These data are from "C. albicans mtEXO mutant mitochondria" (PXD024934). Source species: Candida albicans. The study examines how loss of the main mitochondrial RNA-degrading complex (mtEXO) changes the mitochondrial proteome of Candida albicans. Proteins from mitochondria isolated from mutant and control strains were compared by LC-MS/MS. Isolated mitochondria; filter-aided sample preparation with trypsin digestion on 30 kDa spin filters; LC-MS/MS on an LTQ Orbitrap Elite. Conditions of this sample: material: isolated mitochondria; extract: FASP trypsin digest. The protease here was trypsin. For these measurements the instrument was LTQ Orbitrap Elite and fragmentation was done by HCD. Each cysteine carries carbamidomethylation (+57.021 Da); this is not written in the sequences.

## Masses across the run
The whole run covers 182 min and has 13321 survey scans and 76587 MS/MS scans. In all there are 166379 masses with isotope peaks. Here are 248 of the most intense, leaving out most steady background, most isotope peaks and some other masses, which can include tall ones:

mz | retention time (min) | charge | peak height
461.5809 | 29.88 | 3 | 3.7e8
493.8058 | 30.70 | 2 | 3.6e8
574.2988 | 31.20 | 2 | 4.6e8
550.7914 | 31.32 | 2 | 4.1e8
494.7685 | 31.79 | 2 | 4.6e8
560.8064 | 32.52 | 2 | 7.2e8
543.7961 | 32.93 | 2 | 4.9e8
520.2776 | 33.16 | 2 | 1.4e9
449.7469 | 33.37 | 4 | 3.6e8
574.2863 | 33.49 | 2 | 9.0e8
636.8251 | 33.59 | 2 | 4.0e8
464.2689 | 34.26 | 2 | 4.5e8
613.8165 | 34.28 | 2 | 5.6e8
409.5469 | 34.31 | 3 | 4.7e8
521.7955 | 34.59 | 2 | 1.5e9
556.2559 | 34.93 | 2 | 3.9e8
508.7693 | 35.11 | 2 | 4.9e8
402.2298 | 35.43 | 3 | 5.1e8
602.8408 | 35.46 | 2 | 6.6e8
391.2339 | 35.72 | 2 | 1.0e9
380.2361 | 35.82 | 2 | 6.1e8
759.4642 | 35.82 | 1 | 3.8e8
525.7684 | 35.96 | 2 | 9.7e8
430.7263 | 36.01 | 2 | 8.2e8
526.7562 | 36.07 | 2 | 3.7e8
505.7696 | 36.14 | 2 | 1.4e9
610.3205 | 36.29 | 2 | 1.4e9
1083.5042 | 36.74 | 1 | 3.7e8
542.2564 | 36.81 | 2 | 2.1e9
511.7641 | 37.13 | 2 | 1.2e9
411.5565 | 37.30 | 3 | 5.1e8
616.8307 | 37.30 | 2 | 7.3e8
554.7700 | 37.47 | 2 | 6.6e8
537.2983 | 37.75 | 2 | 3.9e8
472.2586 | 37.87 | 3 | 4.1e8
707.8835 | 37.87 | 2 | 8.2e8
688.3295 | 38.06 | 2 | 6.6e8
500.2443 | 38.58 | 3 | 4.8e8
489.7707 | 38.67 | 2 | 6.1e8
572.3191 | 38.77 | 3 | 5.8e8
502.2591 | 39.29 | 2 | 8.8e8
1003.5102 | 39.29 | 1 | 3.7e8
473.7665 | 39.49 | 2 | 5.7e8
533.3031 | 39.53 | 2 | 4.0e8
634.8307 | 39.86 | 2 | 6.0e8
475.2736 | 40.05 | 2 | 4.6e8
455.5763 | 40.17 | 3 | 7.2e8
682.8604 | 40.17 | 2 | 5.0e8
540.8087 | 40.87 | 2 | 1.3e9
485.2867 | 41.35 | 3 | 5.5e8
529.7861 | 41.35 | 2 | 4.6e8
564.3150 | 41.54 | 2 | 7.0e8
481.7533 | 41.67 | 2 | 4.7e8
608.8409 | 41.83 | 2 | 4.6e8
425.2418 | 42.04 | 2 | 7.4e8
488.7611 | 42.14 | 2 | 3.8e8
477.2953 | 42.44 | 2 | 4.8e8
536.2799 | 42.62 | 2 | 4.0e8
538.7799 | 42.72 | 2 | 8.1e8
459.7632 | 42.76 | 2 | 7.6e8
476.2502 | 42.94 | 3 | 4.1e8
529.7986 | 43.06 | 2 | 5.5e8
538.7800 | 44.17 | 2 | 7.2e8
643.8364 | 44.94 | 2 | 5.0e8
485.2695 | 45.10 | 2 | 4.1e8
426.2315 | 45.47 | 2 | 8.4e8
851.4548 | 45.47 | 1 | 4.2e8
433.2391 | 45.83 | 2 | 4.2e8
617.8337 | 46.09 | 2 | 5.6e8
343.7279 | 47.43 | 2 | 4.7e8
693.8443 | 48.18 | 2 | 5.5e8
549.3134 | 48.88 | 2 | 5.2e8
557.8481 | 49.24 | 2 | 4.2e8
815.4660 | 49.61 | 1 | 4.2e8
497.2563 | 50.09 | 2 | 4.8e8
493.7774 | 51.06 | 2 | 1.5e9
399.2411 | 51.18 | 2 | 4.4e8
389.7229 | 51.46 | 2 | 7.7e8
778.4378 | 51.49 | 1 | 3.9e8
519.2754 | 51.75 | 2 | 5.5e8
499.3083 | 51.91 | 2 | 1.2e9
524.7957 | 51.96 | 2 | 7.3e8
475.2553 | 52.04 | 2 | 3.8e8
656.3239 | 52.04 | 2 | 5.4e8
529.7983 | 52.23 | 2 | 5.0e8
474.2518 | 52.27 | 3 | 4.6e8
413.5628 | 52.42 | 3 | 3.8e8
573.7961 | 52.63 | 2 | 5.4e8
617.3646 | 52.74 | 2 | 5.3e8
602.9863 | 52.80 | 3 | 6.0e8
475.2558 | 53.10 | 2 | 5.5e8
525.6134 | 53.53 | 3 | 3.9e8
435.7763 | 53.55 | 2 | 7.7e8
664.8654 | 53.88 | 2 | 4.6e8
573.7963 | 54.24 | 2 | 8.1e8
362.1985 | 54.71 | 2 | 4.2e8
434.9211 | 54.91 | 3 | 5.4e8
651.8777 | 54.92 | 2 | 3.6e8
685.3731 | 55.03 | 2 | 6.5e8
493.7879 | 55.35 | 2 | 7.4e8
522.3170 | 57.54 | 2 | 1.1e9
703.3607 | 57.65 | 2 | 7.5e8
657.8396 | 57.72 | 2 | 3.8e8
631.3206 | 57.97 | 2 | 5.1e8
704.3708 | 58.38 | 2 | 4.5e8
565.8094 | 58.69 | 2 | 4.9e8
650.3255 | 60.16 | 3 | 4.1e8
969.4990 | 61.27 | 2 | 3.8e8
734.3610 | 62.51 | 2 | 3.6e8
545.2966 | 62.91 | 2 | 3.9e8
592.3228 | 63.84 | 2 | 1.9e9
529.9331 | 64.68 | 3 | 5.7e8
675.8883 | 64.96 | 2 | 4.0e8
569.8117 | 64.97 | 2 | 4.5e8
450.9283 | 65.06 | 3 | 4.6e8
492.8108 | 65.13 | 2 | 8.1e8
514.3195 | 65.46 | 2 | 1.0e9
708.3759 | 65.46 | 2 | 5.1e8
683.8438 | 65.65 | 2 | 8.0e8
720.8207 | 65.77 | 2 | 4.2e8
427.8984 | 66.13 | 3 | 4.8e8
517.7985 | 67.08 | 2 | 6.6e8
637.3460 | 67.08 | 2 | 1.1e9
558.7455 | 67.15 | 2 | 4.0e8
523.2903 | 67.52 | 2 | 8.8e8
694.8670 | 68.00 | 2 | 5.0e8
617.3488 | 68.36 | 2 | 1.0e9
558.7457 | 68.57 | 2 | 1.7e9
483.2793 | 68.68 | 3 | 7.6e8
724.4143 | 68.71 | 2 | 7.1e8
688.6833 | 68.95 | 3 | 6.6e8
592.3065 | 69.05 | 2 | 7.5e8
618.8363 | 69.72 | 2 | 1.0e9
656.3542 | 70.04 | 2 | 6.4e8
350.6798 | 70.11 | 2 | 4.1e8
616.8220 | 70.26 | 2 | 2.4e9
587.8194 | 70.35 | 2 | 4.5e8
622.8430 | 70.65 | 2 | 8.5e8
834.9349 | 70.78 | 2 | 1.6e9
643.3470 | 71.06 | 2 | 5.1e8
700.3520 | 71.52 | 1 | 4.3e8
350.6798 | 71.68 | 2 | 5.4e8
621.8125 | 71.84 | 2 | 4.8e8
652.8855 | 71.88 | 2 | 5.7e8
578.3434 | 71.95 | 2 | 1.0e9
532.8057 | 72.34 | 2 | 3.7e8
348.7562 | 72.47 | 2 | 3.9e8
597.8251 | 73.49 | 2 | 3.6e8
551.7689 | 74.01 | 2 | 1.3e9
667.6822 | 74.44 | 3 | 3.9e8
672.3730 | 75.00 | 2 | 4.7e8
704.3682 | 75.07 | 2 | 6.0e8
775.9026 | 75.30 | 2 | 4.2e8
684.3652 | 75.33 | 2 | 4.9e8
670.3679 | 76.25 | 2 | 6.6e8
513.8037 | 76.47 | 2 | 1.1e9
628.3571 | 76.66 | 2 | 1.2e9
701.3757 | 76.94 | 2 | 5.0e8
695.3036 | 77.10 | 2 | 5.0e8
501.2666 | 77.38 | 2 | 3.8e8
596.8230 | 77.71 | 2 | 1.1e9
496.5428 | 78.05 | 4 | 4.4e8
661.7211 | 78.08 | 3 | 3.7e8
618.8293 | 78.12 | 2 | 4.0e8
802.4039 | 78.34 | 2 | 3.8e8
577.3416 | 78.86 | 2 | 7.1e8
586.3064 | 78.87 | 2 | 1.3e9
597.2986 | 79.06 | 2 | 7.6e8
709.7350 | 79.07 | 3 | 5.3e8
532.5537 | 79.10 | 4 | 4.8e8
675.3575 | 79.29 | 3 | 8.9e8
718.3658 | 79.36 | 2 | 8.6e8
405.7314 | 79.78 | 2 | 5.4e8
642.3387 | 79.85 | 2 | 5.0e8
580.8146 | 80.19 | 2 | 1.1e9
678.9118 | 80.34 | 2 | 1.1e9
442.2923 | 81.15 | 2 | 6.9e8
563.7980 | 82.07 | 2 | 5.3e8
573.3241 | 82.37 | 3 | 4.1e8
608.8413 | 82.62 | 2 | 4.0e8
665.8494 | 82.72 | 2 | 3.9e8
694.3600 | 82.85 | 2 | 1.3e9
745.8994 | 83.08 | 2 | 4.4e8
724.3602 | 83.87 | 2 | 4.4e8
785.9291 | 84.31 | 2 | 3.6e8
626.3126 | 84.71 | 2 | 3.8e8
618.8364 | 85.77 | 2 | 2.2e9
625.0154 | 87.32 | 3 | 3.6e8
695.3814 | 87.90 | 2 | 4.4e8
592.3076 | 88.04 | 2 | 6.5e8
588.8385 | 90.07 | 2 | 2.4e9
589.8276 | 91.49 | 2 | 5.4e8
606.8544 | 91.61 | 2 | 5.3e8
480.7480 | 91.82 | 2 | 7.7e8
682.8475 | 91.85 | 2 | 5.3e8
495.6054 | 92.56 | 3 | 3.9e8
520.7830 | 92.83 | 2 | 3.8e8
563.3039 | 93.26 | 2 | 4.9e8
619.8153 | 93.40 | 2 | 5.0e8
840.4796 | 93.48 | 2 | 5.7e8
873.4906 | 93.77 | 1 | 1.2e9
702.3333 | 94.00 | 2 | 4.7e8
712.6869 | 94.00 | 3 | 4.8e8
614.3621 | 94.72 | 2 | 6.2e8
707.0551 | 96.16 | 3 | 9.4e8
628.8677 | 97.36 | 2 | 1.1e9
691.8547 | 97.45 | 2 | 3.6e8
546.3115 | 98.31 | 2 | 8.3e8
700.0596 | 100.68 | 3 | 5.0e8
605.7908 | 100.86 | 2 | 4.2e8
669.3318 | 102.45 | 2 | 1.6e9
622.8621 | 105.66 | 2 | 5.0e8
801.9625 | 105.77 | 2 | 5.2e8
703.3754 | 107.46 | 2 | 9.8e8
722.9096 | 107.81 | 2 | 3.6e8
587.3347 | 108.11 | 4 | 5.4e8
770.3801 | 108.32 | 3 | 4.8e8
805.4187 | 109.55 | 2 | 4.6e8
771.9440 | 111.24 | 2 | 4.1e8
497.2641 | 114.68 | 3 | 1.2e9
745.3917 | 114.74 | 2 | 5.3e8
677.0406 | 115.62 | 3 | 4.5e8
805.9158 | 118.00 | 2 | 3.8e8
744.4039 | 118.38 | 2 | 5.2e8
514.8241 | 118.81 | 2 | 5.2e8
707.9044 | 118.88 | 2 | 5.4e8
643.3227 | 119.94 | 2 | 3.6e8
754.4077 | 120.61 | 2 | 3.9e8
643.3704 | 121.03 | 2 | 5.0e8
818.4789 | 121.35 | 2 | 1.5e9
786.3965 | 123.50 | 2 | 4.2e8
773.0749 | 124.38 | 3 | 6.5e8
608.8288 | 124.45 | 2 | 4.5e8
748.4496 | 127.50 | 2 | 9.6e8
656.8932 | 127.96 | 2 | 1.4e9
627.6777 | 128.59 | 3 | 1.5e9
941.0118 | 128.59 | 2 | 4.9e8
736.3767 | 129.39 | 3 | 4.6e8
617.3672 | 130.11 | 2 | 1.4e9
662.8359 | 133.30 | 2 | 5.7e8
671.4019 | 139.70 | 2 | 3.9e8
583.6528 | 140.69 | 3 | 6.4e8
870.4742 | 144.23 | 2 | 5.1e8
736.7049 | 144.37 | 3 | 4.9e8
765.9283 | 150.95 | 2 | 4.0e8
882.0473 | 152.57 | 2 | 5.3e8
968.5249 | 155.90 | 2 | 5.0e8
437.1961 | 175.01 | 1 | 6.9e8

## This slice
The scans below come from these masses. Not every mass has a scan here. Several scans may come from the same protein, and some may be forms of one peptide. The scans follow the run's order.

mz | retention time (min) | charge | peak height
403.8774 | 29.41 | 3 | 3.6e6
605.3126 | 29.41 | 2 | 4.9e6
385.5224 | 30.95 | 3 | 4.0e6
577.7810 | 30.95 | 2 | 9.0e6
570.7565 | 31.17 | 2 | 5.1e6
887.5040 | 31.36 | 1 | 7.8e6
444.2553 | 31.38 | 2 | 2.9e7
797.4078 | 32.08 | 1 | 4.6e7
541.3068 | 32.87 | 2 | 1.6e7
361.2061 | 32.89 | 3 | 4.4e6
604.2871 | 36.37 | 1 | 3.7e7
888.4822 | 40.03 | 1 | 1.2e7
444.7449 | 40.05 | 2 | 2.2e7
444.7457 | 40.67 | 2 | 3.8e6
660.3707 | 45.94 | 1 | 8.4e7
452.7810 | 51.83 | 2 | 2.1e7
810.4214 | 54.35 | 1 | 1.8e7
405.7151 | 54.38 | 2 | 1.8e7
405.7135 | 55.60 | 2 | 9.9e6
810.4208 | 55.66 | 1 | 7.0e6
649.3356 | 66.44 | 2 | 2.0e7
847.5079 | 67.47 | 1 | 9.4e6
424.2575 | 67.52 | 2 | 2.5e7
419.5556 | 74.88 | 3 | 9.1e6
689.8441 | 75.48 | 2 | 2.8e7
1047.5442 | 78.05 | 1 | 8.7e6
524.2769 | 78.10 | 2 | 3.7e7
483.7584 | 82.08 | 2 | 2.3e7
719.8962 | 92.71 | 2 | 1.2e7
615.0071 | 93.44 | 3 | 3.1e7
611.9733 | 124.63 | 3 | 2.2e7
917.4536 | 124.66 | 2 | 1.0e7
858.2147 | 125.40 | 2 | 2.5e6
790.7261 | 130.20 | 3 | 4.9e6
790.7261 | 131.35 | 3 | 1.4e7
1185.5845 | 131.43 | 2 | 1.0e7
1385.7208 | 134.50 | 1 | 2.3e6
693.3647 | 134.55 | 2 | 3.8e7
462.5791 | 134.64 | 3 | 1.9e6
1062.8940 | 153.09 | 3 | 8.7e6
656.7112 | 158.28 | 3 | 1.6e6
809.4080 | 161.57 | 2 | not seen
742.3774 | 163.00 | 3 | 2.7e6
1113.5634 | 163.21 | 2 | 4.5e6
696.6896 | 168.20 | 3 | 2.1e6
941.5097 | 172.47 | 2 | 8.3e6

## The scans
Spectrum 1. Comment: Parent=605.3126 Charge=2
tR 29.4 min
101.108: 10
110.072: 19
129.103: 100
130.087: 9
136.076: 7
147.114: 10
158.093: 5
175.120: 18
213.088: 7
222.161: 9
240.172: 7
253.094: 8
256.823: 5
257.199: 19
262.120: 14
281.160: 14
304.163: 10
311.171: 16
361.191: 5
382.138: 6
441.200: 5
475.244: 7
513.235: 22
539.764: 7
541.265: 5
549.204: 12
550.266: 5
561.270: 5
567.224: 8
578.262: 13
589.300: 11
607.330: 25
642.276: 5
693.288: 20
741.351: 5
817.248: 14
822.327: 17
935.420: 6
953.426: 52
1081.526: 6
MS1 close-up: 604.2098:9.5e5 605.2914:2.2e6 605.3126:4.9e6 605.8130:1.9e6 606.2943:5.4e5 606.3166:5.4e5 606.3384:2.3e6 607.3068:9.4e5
What each peak is:
a1	101.108
Imm-H	110.072
b2-NH3	240.172
b2	257.199
internal EHD	382.138
internal PDVE	441.200
b8²⁺	475.244
y4	513.235
b9²⁺	539.764
y9²⁺	541.265
internal PDVEH	578.262
y5	642.276
internal PDVEHD	693.288
y6	741.351
y8-H2O	935.420
y8	953.426
y9	1081.526
Best hit: KKPDVEHDEL
Confidence: confident
Protein: Hsp70 family chaperone (LHS1, A0A1D8PGU0)

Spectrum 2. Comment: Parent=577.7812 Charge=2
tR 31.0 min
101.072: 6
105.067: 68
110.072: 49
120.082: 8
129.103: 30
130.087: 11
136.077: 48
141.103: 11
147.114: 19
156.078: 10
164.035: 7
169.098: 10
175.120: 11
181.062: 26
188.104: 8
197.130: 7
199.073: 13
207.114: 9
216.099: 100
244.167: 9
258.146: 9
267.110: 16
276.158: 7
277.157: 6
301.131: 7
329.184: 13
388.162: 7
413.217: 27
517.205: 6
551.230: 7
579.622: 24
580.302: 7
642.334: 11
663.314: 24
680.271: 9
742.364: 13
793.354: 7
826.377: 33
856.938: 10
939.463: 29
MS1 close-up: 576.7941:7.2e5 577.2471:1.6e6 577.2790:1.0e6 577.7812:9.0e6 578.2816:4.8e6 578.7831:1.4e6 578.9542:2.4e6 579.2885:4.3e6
What each peak is:
Imm-Q	101.072
Imm-H	110.072
y1-H2O	129.103
y1-NH3	130.087
Imm-Y	136.077
y1	147.114
a2	188.104
b2-NH3	199.073
b2	216.099
y2-H2O	258.146
internal HE	267.110
y2	276.158
internal LY	277.157
internal YH	301.131
b3	329.184
internal SYH	388.162
y3	413.217
internal SYHE	517.205
internal YSYH	551.230
y5	663.314
y6	826.377
y7	939.463
Best hit: SQLYSYHEK
Confidence: confident
Protein: Hsp70 family chaperone (LHS1, A0A1D8PGU0)

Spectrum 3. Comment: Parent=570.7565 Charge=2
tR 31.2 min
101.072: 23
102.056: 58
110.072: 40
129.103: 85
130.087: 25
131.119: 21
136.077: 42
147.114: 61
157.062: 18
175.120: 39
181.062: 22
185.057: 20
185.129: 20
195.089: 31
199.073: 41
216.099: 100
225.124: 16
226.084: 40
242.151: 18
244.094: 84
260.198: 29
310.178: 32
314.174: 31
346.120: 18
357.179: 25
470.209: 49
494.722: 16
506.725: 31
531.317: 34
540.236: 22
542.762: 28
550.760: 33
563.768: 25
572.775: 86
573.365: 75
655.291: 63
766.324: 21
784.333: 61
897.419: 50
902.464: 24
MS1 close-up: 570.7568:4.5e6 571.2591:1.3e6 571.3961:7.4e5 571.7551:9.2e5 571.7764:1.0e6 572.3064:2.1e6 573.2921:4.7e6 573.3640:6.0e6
What each peak is:
Imm-Q	101.072
Imm-E	102.056
y1-H2O	129.103
y1-NH3	130.087
Imm-Y	136.077
y1	147.114
a2	216.099
b2-H2O	226.084
b2	244.094
y2	310.178
internal GQC	346.120
b3	357.179
y3	470.209
y5	655.291
y6-H2O	766.324
y6	784.333
y7	897.419
Best hit: NELEGQCYK
Confidence: confident
Protein: Hsp70 family chaperone (LHS1, A0A1D8PGU0)

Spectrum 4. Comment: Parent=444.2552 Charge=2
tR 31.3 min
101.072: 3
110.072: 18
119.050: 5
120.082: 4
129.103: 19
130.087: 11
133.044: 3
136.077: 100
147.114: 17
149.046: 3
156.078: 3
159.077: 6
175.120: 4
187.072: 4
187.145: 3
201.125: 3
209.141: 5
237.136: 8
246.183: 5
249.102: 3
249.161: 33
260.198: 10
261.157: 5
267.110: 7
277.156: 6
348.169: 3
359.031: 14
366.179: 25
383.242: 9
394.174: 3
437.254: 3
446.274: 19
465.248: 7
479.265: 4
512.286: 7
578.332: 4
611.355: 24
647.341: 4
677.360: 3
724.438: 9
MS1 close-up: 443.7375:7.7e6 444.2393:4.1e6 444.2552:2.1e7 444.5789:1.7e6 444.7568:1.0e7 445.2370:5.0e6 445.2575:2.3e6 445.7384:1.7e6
What each peak is:
Imm-H	110.072
y1-H2O	129.103
y1-NH3	130.087
Imm-Y	136.077
y1	147.114
internal HV-CO	209.141
internal HV	237.136
y2	246.183
internal EH-H2O	249.102
a2	249.161
internal EH	267.110
b2	277.156
internal VEH-H2O	348.169
internal VEH	366.179
y3	383.242
internal VEHV	465.248
internal LVEH	479.265
y4	512.286
y5	611.355
y6	724.438
Best hit: YLVEHVK
Confidence: confident
Protein: Large ribosomal subunit protein eL22 (RPL22B, A0A1D8PM41)

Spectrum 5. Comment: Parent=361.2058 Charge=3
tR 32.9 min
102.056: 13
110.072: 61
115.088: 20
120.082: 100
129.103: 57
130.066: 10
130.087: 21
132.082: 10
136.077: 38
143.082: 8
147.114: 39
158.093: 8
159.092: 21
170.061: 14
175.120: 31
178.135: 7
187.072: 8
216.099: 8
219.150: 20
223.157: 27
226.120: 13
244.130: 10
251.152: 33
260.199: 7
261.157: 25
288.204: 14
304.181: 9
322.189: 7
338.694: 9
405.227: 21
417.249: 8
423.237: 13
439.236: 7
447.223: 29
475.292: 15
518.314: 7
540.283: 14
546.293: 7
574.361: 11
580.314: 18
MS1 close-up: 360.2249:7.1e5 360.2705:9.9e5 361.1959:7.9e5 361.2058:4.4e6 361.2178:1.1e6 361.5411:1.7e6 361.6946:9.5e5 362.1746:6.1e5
What each peak is:
Imm-E	102.056
Imm-H	110.072
y1-H2O	129.103
y1-NH3	130.087
y1	147.114
a2	223.157
y2-NH3	244.130
b2	251.152
y2	261.157
b3-H2O	304.181
b3	322.189
b4-H2O	405.227
b4	423.237
y4	447.223
b5-H2O	518.314
y5	546.293
Best hit: HIATLVGENK
Confidence: confident
Protein: Hsp70 family chaperone (LHS1, A0A1D8PGU0)

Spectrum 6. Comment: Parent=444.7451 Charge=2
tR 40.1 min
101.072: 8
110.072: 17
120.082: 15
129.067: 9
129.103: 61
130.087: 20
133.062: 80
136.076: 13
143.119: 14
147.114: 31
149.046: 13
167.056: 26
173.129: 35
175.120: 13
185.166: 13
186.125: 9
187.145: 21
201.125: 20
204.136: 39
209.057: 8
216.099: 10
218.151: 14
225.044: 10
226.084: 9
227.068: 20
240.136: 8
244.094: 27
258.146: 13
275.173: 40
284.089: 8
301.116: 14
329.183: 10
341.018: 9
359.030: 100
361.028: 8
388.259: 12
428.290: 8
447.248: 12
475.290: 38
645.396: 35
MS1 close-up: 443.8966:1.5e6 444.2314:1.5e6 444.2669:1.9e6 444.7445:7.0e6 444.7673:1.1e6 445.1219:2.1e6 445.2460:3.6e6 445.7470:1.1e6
What each peak is:
Imm-Q	101.072
y1-H2O	129.103
y1-NH3	130.087
y1	147.114
y2-H2O	186.125
y2	204.136
a2	216.099
b2-H2O	226.084
b2-NH3	227.068
b2	244.094
y3-NH3	258.146
y3	275.173
b3-NH3	284.089
b3	301.116
internal SLAG	329.183
y4	388.259
y5	475.290
y7	645.396
Best hit: DQGISLAGK
Confidence: confident
Protein: Ssh1p (SSH1, A0A1D8PDL0)

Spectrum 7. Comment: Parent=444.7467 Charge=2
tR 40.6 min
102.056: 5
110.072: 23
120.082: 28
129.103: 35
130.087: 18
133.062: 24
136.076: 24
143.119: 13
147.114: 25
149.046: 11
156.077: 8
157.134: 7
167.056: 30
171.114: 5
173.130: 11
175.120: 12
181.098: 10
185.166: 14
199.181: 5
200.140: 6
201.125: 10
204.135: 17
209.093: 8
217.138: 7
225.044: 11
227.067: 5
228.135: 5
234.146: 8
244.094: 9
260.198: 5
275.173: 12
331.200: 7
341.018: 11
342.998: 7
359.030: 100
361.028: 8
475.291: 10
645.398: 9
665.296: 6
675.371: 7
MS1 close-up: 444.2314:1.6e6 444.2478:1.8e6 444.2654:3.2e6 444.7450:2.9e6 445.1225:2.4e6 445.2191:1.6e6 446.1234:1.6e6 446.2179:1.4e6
The same precursor as scan 6. The peaks in common include that scan's b2, y1, y2, y3, y5 and y7.
What each peak is:
y1-H2O	129.103
y1-NH3	130.087
y1	147.114
y2	204.135
b2-NH3	227.067
b2	244.094
y3	275.173
y5	475.291
y7	645.398
Best hit: DQGISLAGK
Confidence: confident
Protein: Ssh1p (SSH1, A0A1D8PDL0)

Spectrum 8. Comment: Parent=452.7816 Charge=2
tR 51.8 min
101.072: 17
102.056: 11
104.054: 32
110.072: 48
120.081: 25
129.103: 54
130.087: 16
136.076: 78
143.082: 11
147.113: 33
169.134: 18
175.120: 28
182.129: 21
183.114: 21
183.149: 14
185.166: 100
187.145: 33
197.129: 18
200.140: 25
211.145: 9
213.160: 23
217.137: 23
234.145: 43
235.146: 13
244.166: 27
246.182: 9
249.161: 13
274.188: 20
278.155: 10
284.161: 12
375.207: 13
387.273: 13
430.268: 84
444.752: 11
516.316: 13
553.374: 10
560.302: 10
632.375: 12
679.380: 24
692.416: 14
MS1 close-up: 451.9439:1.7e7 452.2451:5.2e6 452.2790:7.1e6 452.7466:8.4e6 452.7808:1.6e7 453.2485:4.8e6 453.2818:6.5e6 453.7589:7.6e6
What each peak is:
y1-H2O	129.103
y1-NH3	130.087
Imm-Y	136.076
y1	147.113
a2	185.166
b2	213.160
y2	234.145
internal PVS	284.161
y4	430.268
Best hit: VIYVPVSK
Confidence: probable
Protein: Hsp70 family chaperone (LHS1, A0A1D8PGU0)

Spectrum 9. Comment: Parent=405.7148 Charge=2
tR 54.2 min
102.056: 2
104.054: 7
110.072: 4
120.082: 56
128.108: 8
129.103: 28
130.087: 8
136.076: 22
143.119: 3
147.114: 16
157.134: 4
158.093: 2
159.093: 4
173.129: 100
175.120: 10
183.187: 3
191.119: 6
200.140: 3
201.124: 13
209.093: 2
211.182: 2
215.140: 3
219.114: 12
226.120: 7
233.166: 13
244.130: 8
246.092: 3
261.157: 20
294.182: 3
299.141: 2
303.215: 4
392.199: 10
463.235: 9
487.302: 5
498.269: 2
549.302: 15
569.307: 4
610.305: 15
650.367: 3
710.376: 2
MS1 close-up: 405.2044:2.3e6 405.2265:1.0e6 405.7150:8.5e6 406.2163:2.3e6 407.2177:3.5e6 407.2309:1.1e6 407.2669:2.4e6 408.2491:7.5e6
What each peak is:
Imm-M	104.054
Imm-F	120.082
y1-H2O	129.103
y1-NH3	130.087
y1	147.114
a2	173.129
internal FA-CO	191.119
b2	201.124
internal FA	219.114
y2-NH3	244.130
internal MN	246.092
y2	261.157
y3	392.199
y4	463.235
y5	610.305
Best hit: SIFAMNK
Confidence: confident
Protein: Ssh1p (SSH1, A0A1D8PDL0)

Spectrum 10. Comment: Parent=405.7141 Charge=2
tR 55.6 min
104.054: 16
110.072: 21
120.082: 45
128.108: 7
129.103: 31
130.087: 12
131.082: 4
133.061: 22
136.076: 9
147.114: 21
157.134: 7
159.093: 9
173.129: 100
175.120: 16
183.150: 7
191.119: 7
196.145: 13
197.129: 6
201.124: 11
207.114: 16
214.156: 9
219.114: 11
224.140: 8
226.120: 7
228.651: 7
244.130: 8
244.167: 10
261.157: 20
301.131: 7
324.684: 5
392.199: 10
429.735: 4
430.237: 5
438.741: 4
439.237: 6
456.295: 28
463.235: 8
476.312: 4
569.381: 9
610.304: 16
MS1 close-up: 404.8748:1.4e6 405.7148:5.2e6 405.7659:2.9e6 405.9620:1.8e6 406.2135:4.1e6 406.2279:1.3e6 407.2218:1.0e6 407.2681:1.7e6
The same precursor as scan 9. Shared peaks include scan 9's b2, y1, y2, y3, y4 and y5.
What each peak is:
Imm-M	104.054
Imm-F	120.082
y1-H2O	129.103
y1-NH3	130.087
y1	147.114
a2	173.129
internal FA-CO	191.119
b2	201.124
internal FA	219.114
y2-NH3	244.130
y2	261.157
y3	392.199
y4	463.235
y5	610.304
Best hit: SIFAMNK
Confidence: confident
Protein: Ssh1p (SSH1, A0A1D8PDL0)

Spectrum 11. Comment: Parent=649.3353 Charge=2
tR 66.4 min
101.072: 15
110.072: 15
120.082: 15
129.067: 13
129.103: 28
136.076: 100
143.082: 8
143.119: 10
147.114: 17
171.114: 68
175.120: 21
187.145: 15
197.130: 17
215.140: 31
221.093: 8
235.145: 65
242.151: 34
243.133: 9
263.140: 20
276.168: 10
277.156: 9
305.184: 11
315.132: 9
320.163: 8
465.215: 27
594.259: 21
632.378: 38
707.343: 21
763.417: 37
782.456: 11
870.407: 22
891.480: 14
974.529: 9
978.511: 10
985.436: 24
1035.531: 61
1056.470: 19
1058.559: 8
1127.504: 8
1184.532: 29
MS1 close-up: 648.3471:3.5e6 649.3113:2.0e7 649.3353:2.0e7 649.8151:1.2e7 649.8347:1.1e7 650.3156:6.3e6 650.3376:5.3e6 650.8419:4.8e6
What each peak is:
Imm-Q	101.072
Imm-Y	136.076
y1	175.120
internal YG	221.093
a2	235.145
b2	263.140
y2	276.168
b3	320.163
y6	632.378
y7	763.417
y8	891.480
y9	978.511
y10	1035.531
Best hit: VYGSQMGSLVTR
Confidence: confident
Protein: Hsp70 family chaperone (LHS1, A0A1D8PGU0)
Apparently also in the isolation window: IGAADYLECSAK/2 at m/z 649.31, with y1 147.114, b2 171.114, b3 242.151, y3 305.184, y4 465.215, y5 594.259, y6 707.343, y7 870.407, y8 985.436, y9 1056.470, y10 1127.504, y11 1184.532

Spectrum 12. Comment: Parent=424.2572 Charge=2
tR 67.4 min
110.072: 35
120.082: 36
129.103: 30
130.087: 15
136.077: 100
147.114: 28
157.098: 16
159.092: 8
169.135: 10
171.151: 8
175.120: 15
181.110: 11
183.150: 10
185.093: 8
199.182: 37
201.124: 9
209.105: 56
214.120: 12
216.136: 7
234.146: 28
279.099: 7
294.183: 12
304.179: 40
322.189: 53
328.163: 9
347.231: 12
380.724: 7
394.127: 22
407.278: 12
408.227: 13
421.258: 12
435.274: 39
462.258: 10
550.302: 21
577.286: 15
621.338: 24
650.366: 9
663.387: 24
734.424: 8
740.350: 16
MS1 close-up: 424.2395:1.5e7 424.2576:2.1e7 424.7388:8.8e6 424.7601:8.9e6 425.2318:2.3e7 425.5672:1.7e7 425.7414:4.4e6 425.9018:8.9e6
What each peak is:
Imm-F	120.082
y1-H2O	129.103
y1-NH3	130.087
y1	147.114
a2	199.182
y2	294.183
internal NVN	328.163
y3	408.227
y5	621.338
y6	734.424
Best hit: LINVNFK
Confidence: confident
Protein: Ssh1p (SSH1, A0A1D8PDL0)
Apparently also in the isolation window: HALIVYDDLSK/3 at m/z 425.23, with b2 209.105, y2 234.146, b3 322.189, y3 347.231, b4 435.274, y4 462.258, y5 577.286, y6 740.350

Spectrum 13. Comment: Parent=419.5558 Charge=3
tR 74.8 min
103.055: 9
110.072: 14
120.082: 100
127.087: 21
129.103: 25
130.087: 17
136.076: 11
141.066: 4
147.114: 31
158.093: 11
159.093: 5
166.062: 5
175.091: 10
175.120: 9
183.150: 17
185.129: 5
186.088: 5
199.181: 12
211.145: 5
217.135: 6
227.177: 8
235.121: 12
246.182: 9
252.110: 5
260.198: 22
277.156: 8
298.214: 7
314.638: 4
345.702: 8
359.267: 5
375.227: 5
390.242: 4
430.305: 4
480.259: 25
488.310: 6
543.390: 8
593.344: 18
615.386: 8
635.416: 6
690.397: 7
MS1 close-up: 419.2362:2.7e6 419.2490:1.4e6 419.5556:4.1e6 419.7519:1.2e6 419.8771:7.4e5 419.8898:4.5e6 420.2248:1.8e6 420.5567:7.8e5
What each peak is:
Imm-H	110.072
Imm-F	120.082
y1-H2O	129.103
y1-NH3	130.087
y1	147.114
internal IL-CO	199.181
a2	217.135
internal IL	227.177
internal PH	235.121
internal HN	252.110
y2	260.198
y3	375.227
y4	488.310
Best hit: FPHNCILDLK
Confidence: probable
Protein: Hsp70 family chaperone (LHS1, A0A1D8PGU0)

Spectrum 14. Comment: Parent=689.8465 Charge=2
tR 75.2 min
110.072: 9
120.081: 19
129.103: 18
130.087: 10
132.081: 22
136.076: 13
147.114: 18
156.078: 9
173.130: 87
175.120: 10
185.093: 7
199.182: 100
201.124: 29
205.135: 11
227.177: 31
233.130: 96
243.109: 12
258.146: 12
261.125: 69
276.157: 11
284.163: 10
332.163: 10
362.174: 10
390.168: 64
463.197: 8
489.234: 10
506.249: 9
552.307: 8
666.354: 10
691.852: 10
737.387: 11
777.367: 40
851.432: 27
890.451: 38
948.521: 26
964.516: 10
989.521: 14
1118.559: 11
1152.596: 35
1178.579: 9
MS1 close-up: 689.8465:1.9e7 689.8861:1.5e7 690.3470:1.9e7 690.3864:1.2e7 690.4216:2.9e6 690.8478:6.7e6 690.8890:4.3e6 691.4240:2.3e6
What each peak is:
y1-H2O	129.103
y1-NH3	130.087
Imm-Y	136.076
y1	147.114
a2	173.130
b2	201.124
y8	948.521
y10	1178.579
Best hit: SIDDPSVNQYLK
Confidence: probable
Protein: Hsp70 family chaperone (LHS1, A0A1D8PGU0)

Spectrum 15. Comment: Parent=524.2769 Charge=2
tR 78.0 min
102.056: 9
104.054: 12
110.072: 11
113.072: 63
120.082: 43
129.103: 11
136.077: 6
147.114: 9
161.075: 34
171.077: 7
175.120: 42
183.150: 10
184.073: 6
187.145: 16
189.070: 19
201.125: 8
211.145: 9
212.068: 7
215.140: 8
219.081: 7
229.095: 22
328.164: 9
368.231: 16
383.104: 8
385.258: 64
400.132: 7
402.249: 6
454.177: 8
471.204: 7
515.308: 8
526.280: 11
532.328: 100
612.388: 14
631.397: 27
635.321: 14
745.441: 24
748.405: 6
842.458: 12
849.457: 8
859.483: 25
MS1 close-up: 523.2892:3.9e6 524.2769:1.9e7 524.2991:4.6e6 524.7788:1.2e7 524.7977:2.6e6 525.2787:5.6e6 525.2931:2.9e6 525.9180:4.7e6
What each peak is:
Imm-M	104.054
Imm-F	120.082
a2	161.075
y1	175.120
internal PI-CO	183.150
b2	189.070
internal PI	211.145
internal NN	229.095
internal NNV	328.164
y3-NH3	368.231
y3	385.258
b4-NH3	400.132
y4	532.328
y5	631.397
y6	745.441
y7-NH3	842.458
y7	859.483
Best hit: GMNNVFPIR
Confidence: confident
Protein: Ssh1p (SSH1, A0A1D8PDL0)

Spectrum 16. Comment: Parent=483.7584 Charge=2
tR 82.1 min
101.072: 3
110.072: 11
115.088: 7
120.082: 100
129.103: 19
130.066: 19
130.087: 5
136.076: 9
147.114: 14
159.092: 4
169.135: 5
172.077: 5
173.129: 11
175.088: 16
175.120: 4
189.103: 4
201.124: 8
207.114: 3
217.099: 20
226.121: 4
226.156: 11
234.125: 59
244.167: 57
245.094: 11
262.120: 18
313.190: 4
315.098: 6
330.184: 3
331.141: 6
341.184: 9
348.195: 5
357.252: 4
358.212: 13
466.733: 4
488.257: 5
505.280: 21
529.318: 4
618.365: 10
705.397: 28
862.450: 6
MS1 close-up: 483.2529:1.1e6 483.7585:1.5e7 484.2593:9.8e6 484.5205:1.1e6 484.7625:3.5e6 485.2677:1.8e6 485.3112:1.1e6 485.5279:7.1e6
What each peak is:
Imm-F	120.082
y1-H2O	129.103
y1-NH3	130.087
y1	147.114
internal SI-CO	173.129
internal SI	201.124
y2-H2O	226.156
a2	234.125
y2	244.167
b2-NH3	245.094
b2	262.120
internal FSI-H2O	330.184
b3-H2O	331.141
y3-NH3	341.184
internal FSI	348.195
y3	358.212
y4-NH3	488.257
y4	505.280
y5	618.365
y6	705.397
Best hit: NFSIFNPK
Confidence: confident
Protein: Ssh1p (SSH1, A0A1D8PDL0)

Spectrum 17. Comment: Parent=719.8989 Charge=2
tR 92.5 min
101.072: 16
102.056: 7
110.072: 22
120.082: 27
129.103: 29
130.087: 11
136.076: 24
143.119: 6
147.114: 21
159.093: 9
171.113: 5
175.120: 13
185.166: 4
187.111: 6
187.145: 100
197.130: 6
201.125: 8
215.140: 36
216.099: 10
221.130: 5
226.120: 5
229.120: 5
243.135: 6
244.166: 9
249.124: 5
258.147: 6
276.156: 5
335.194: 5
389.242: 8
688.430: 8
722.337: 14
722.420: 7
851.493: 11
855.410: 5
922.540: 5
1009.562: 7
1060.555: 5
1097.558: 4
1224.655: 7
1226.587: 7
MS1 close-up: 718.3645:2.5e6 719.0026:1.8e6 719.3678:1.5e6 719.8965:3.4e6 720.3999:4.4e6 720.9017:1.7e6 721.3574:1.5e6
What each peak is:
Imm-E	102.056
y1-H2O	129.103
y1-NH3	130.087
Imm-Y	136.076
y1	147.114
a2	187.145
b2-H2O	197.130
internal SL	201.125
b2	215.140
internal TN	216.099
internal LE	243.135
y2-H2O	258.147
y2	276.156
y3	389.242
y6	688.430
y7	851.493
y9	1009.562
y11	1224.655
Best hit: TLTNSAYSLVLEK
Confidence: confident
Protein: Hsp70 family chaperone (LHS1, A0A1D8PGU0)

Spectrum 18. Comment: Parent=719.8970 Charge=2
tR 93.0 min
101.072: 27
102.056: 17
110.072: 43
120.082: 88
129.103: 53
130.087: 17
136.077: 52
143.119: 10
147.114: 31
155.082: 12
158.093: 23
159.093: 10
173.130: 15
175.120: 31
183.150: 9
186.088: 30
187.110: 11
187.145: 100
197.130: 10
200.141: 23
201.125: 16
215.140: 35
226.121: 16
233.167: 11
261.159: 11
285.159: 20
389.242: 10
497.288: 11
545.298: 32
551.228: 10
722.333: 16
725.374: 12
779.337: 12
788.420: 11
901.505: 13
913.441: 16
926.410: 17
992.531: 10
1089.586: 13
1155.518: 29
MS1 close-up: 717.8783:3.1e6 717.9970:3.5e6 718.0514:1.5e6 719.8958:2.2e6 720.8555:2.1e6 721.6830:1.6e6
Same precursor as scan 17. The peaks in common include that scan's b2, y1 and y3.
What each peak is:
Imm-E	102.056
y1-H2O	129.103
y1-NH3	130.087
Imm-Y	136.077
y1	147.114
a2	187.145
b2-H2O	197.130
b2	215.140
y3	389.242
y9-NH3	992.531
Best hit: TLTNSAYSLVLEK
Confidence: probable
Protein: Hsp70 family chaperone (LHS1, A0A1D8PGU0)

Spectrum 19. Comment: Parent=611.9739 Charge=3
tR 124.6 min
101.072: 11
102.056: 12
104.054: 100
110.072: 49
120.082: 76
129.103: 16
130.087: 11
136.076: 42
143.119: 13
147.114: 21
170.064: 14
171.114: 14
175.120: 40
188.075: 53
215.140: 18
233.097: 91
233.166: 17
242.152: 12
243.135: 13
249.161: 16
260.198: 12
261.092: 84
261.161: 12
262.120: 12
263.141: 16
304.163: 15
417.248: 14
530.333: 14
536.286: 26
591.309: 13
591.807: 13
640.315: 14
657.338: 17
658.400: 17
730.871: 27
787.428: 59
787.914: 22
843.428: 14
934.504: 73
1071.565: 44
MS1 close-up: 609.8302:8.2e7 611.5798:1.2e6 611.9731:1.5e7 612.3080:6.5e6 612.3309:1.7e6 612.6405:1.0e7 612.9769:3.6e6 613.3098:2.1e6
What each peak is:
Imm-Q	101.072
Imm-E	102.056
Imm-M	104.054
Imm-H	110.072
Imm-F	120.082
y1	175.120
internal EL-CO	215.140
a2	233.097
internal LF-CO	233.166
internal QL	242.152
internal EL	243.135
b2	261.092
internal LF	261.161
internal FN	262.120
y2	304.163
y3	417.248
y4	530.333
y8²⁺	536.286
y9-H2O²⁺	591.309
y9-NH3²⁺	591.807
y10²⁺	657.338
y11²⁺	730.871
y13-NH3²⁺	843.428
y7	934.504
y8	1071.565
Best hit: MELFNQHFEQLLER
Confidence: confident
Protein: Hsp70 family chaperone (LHS1, A0A1D8PGU0)

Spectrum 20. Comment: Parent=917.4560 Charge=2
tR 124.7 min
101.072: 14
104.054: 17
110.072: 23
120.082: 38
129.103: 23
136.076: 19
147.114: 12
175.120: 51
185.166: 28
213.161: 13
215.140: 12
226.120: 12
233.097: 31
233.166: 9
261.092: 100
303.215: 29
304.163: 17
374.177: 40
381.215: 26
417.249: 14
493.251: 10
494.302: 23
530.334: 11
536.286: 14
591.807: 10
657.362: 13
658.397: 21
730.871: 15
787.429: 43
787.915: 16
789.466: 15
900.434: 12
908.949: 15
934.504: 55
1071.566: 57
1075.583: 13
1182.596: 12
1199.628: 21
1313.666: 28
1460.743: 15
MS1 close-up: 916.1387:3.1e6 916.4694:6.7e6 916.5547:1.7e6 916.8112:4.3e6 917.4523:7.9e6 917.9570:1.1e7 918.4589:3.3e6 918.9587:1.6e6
The same neutral mass as scan 19, at another charge and at about the same time. Shared peaks include scan 19's y1, y2, y3, y4, y7, y8, y8²⁺ and y11²⁺.
What each peak is:
Imm-Q	101.072
Imm-M	104.054
Imm-H	110.072
Imm-F	120.082
y1	175.120
a2	233.097
b2	261.092
y2	304.163
b3	374.177
y3	417.249
y4	530.334
y8²⁺	536.286
y9-NH3²⁺	591.807
y5	658.397
y11²⁺	730.871
y6	787.429
parent-NH3²⁺	908.949
y7	934.504
y8	1071.566
y9-NH3	1182.596
y9	1199.628
y10	1313.666
y11	1460.743
Best hit: MELFNQHFEQLLER
Confidence: confident
Protein: Hsp70 family chaperone (LHS1, A0A1D8PGU0)

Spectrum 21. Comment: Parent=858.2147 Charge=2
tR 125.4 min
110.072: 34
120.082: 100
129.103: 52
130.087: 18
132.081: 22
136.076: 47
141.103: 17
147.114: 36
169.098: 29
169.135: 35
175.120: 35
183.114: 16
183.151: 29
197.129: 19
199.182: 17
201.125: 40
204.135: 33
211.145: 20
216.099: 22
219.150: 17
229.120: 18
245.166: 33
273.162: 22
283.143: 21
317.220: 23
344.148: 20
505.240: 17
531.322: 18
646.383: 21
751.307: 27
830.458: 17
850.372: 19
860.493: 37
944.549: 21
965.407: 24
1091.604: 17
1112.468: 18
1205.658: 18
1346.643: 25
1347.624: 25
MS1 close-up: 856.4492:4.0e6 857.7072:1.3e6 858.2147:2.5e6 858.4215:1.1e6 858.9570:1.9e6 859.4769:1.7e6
What each peak is: none made
Best hit: none found

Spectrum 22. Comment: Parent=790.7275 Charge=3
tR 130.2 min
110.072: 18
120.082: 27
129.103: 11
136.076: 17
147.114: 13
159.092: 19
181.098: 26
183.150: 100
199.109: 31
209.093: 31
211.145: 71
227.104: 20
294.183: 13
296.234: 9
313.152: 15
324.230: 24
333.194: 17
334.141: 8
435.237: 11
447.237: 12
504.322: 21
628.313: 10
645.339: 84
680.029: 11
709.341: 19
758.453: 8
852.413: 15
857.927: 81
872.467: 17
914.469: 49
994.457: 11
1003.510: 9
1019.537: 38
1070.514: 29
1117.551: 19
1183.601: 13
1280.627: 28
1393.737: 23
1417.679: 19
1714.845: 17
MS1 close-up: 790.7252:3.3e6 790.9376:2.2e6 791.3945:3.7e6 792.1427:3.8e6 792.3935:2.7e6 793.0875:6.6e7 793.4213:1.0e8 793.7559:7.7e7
What each peak is:
Imm-F	120.082
y1-H2O	129.103
Imm-Y	136.076
y1	147.114
Best hit: FVVDVAAPVENDVFDQESYVK
Confidence: possible
Protein: Large ribosomal subunit protein eL22 (RPL22B, A0A1D8PM41), if the peptide is right

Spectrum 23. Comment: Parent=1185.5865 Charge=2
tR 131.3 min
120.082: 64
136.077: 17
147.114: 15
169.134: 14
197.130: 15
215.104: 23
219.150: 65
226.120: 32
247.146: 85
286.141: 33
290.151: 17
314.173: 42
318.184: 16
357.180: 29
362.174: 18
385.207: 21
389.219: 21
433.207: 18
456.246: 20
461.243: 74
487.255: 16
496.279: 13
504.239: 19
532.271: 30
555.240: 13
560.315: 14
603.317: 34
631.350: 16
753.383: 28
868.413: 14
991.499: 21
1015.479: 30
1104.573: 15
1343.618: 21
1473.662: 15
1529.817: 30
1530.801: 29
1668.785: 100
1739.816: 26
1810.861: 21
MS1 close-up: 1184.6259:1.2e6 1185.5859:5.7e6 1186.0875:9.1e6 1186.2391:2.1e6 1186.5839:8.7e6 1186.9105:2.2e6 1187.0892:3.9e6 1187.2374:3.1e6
What each peak is:
Imm-F	120.082
Imm-Y	136.077
y1	147.114
internal PV-CO	169.134
internal PV	197.130
internal VD	215.104
a2	219.150
b2	247.146
internal DVA	286.141
internal VVD	314.173
internal DVF	362.174
internal VDVA	385.207
b4	461.243
y4	496.279
b5	560.315
b6	631.350
y6	753.383
y7	868.413
y8	1015.479
y11	1343.618
y14	1668.785
y15	1739.816
y16	1810.861
Best hit: FVVDVAAPVENDVFDQESYVK
Confidence: confident
Protein: Large ribosomal subunit protein eL22 (RPL22B, A0A1D8PM41)
Apparently also in the isolation window: AIGDCGFEHPSEVQQVCIPQSILGTDVLCQAK/3 at m/z 1186.24, with b4 357.180, y9 991.499, y10 1104.573, y14 1529.817

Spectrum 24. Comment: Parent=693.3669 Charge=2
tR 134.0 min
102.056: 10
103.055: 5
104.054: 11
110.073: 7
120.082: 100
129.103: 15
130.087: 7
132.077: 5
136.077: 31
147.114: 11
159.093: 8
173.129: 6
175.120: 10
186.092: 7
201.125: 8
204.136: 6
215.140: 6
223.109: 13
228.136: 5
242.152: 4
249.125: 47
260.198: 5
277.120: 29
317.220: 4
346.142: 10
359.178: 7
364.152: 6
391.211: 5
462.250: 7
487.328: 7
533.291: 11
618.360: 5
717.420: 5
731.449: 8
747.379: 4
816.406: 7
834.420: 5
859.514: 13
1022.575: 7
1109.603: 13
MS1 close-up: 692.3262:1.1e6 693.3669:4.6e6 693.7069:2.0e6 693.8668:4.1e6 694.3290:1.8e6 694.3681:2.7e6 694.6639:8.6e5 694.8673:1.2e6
What each peak is:
Imm-E	102.056
Imm-M	104.054
Imm-F	120.082
y1-H2O	129.103
y1-NH3	130.087
Imm-Y	136.077
y1	147.114
internal NL	228.136
internal GAL	242.152
a2	249.125
y2	260.198
b2	277.120
b3-H2O	346.142
internal LMN	359.178
b3	364.152
y4	487.328
y5	618.360
y6	731.449
y8	859.514
y9	1022.575
y10	1109.603
Best hit: FESYGALMNLIK
Confidence: confident
Protein: Ssh1p (SSH1, A0A1D8PDL0)

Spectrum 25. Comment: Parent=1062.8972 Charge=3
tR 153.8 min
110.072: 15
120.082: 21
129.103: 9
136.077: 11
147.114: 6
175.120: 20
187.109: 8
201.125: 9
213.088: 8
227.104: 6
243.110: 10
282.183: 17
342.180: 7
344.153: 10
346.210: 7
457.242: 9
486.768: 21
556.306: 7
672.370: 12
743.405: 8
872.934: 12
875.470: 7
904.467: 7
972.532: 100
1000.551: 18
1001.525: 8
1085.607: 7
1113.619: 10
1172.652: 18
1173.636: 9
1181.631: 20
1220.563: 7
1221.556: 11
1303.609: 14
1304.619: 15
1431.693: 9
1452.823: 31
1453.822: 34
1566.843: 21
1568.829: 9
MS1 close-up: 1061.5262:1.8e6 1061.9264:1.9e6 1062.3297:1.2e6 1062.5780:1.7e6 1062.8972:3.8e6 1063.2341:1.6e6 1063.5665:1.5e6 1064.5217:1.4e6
What each peak is:
Imm-H	110.072
Imm-F	120.082
y1	175.120
internal PPF	342.180
y9²⁺	486.768
b17²⁺	872.934
y8	875.470
y9	972.532
y10	1085.607
y11	1172.652
Best hit: ALNDLEANPHAAALVEDVAVSIPPFASQAVR via the M+1 peak
Confidence: possible
Protein: Hsp70 family chaperone (LHS1, A0A1D8PGU0), if the peptide is right

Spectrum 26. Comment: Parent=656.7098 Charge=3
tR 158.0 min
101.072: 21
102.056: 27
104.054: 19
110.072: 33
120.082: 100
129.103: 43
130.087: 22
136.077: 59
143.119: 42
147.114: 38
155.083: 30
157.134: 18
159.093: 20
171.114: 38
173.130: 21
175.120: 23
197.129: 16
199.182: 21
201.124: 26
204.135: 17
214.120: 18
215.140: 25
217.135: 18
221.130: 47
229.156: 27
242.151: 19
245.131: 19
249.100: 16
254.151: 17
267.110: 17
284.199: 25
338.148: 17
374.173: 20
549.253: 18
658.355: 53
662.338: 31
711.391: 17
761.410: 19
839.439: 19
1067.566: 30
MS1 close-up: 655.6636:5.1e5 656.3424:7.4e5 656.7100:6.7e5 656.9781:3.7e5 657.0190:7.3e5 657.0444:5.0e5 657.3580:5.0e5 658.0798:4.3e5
What each peak is:
Imm-E	102.056
Imm-F	120.082
y1-H2O	129.103
y1-NH3	130.087
a2	143.119
y1	147.114
b2	171.114
y2	204.135
internal PGV	254.151
b3	284.199
internal PFE	374.173
y5	549.253
y6	662.338
y7	761.410
Best hit: AVLLAPGVPFEIVLTDEGK
Confidence: probable
Protein: Hsp70 family chaperone (LHS1, A0A1D8PGU0)

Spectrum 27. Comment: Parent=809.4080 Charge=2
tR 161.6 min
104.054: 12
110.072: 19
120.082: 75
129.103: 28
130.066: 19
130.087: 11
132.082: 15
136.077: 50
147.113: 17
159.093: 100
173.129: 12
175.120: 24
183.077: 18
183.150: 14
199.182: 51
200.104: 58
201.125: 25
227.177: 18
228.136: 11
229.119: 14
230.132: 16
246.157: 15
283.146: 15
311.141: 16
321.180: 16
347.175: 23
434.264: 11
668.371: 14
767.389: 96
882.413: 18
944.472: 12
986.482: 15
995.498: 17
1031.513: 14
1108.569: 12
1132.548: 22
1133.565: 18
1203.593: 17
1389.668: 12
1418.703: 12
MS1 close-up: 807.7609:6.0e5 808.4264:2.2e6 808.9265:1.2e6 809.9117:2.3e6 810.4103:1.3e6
What each peak is:
Imm-F	120.082
Imm-Y	136.077
y1	175.120
b2-NH3	183.077
internal LL-CO	199.182
b2	200.104
internal LD-CO	201.125
internal LL	227.177
internal LD	229.119
internal FY-CO	283.146
internal FY	311.141
b3	347.175
y6	767.389
y7	882.413
y8	995.498
y9	1108.569
y11	1418.703
Best hit: AQFYLLDPFSNFR
Confidence: confident
Protein: Ssh1p (SSH1, A0A1D8PDL0)

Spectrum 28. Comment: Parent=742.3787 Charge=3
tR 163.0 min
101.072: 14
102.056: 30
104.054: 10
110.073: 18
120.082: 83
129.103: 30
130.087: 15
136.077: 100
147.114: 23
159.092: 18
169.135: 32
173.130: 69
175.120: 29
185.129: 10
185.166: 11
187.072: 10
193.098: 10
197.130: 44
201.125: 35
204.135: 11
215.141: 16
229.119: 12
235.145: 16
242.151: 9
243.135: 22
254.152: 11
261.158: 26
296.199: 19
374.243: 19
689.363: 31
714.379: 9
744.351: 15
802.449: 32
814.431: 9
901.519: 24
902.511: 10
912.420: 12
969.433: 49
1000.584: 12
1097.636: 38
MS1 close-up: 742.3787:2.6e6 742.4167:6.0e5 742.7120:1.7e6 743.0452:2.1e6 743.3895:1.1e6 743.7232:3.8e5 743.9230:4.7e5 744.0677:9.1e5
What each peak is:
Imm-Q	101.072
Imm-E	102.056
Imm-M	104.054
y1-H2O	129.103
y1-NH3	130.087
Imm-Y	136.077
y1	147.114
a2	173.130
b2	201.125
y2	204.135
y3	261.158
y4	374.243
b8	814.431
y8	912.420
y9	969.433
Best hit: SIGQSVLEIESIGYDEMLGGK
Confidence: probable
Protein: Hsp70 family chaperone (LHS1, A0A1D8PGU0)
Apparently also in the isolation window: YVDGVDFFSVPVVLSQGEIR/3 at m/z 742.72, with y1 175.120, y6 689.363, y7 802.449, y8 901.519, y9 1000.584, y10 1097.636

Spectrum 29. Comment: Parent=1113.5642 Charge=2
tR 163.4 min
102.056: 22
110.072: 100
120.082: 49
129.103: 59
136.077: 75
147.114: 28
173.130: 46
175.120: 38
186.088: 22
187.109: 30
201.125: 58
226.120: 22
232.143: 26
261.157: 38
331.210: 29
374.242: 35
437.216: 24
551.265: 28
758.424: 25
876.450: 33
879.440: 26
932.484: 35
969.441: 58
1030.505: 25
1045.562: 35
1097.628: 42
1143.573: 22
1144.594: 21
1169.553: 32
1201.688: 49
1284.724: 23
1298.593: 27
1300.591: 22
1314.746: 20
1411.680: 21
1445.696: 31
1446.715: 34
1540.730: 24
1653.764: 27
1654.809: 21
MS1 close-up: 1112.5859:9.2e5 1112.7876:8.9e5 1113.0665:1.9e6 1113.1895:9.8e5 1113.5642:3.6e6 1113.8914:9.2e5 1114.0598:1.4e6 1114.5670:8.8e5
What each peak is:
Imm-E	102.056
y1-H2O	129.103
Imm-Y	136.077
y1	147.114
a2	173.130
y2-NH3	187.109
b2	201.125
y3	261.157
y4	374.242
y9	969.441
y11	1169.553
y12	1298.593
y13	1411.680
y14	1540.730
Best hit: SIGQSVLEIESIGYDEMLGGK via the M+1 peak
Confidence: confident
Protein: Hsp70 family chaperone (LHS1, A0A1D8PGU0)

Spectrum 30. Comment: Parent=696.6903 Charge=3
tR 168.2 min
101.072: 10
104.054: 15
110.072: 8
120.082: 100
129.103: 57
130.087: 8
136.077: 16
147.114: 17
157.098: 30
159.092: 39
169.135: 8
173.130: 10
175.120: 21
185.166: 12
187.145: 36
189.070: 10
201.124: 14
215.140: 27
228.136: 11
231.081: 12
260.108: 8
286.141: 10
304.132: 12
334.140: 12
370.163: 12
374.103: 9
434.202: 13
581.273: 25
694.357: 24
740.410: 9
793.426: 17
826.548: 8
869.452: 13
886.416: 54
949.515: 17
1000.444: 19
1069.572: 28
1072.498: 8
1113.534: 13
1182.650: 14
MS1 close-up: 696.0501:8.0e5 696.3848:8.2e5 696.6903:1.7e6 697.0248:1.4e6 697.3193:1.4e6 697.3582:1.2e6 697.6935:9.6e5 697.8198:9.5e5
What each peak is:
Imm-M	104.054
Imm-H	110.072
Imm-F	120.082
a2	129.103
b2	157.098
y1	175.120
b3	228.136
internal VAD	286.141
internal FAD	334.140
y6	740.410
y7	869.452
y9	1069.572
y10	1182.650
Best hit: GVADMFADVISIESLHLDR
Confidence: probable
Protein: Hsp70 family chaperone (LHS1, A0A1D8PGU0)

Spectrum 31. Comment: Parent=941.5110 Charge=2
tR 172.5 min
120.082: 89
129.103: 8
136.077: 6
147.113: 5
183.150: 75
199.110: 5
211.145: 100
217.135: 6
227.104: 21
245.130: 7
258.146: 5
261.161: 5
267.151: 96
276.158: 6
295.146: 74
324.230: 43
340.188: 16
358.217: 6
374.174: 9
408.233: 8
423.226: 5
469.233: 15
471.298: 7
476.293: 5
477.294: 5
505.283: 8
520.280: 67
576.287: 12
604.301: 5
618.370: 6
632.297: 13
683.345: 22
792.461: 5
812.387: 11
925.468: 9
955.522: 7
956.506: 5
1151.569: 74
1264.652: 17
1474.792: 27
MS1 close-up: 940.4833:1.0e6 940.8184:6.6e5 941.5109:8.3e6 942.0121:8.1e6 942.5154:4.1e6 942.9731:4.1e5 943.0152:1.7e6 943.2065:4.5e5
What each peak is:
Imm-F	120.082
y1-H2O	129.103
Imm-Y	136.077
y1	147.113
internal LP-CO	183.150
internal PE-CO	199.110
internal LP	211.145
internal PF-CO	217.135
internal PE	227.104
internal PF	245.130
y2-H2O	258.146
internal FL	261.161
a2	267.151
y2	276.158
b2	295.146
internal LPI	324.230
internal LPE	340.188
internal FLP	358.217
internal PFE	374.174
b3	408.233
y3	423.226
internal PEIE	469.233
internal FLPI	471.298
b4	505.283
y4	520.280
y9²⁺	576.287
b5	618.370
internal PEIEY	632.297
y5	683.345
y6	812.387
y7	925.468
y9	1151.569
y10	1264.652
y12	1474.792
Best hit: FFLPILPEIEYPFEK
Confidence: confident
Protein: Ssh1p (SSH1, A0A1D8PDL0)

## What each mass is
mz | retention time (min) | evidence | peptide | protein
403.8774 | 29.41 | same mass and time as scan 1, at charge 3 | KKPDVEHDEL | LHS1
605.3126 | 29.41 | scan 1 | KKPDVEHDEL | LHS1
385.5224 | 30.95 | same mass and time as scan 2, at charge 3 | SQLYSYHEK | LHS1
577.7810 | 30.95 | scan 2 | SQLYSYHEK | LHS1
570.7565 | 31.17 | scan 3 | NELEGQCYK | LHS1
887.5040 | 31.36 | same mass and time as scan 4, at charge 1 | YLVEHVK | RPL22B
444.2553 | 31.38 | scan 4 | YLVEHVK | RPL22B
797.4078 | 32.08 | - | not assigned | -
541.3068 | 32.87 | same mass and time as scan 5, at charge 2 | HIATLVGENK | LHS1
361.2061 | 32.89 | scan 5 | HIATLVGENK | LHS1
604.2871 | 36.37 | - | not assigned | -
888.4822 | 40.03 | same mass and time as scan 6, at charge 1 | DQGISLAGK | SSH1
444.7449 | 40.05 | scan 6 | DQGISLAGK | SSH1
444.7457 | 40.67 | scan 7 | DQGISLAGK | SSH1
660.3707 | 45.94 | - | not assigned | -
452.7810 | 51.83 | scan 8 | VIYVPVSK | LHS1
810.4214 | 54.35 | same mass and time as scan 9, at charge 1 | SIFAMNK | SSH1
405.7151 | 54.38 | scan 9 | SIFAMNK | SSH1
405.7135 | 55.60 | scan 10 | SIFAMNK | SSH1
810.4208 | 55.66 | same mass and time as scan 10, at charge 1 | SIFAMNK | SSH1
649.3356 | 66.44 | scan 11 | VYGSQMGSLVTR | LHS1
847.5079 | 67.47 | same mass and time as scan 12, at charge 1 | LINVNFK | SSH1
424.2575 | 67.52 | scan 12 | LINVNFK | SSH1
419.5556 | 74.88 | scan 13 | FPHNCILDLK | LHS1
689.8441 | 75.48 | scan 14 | SIDDPSVNQYLK | LHS1
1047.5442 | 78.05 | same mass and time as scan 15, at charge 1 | GMNNVFPIR | SSH1
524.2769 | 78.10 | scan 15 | GMNNVFPIR | SSH1
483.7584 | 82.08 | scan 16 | NFSIFNPK | SSH1
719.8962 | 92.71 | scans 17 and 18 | TLTNSAYSLVLEK | LHS1
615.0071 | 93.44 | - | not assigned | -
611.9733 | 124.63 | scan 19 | MELFNQHFEQLLER | LHS1
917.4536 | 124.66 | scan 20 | MELFNQHFEQLLER | LHS1
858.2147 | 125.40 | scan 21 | not assigned | -
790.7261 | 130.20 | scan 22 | FVVDVAAPVENDVFDQESYVK (uncertain) | RPL22B, if the peptide is right
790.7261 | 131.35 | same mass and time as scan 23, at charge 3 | FVVDVAAPVENDVFDQESYVK | RPL22B
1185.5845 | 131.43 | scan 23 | FVVDVAAPVENDVFDQESYVK | RPL22B
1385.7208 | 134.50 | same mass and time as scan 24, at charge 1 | FESYGALMNLIK | SSH1
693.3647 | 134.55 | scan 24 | FESYGALMNLIK | SSH1
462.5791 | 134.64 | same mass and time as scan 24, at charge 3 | FESYGALMNLIK | SSH1
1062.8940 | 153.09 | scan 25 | ALNDLEANPHAAALVEDVAVSIPPFASQAVR via the M+1 peak (uncertain) | LHS1, if the peptide is right
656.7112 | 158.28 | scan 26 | AVLLAPGVPFEIVLTDEGK | LHS1
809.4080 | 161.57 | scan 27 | AQFYLLDPFSNFR | SSH1
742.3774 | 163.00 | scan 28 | SIGQSVLEIESIGYDEMLGGK | LHS1
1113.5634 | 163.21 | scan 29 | SIGQSVLEIESIGYDEMLGGK via the M+1 peak | LHS1
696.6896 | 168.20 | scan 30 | GVADMFADVISIESLHLDR | LHS1
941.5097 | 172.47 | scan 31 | FFLPILPEIEYPFEK | SSH1

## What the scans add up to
- Scans 1, 2, 3, 5, 8, 11, 13, 14, 17, 18, 19, 20, 26, 28, 29 and 30: 13 peptides of Hsp70 family chaperone (LHS1, A0A1D8PGU0). These scans cover residues 30-48, 68-89, 95-106, 249-282, 388-397, 585-592, 631-639, 808-816, 820-852 and 923-932 of its 932 residues. Scan 25 may belong here too.
- Scans 4 and 23: 2 peptides of Large ribosomal subunit protein eL22 (RPL22B, A0A1D8PM41). These scans cover residues 15-42 of its 124 residues. Scan 22 may belong here too.
- Scans 6, 7, 9, 10, 12, 15, 16, 24, 27 and 31: 8 peptides of Ssh1p (SSH1, A0A1D8PDL0). These scans cover residues 12-26, 57-76, 102-108, 221-240, 290-298 and 414-422 of its 499 residues.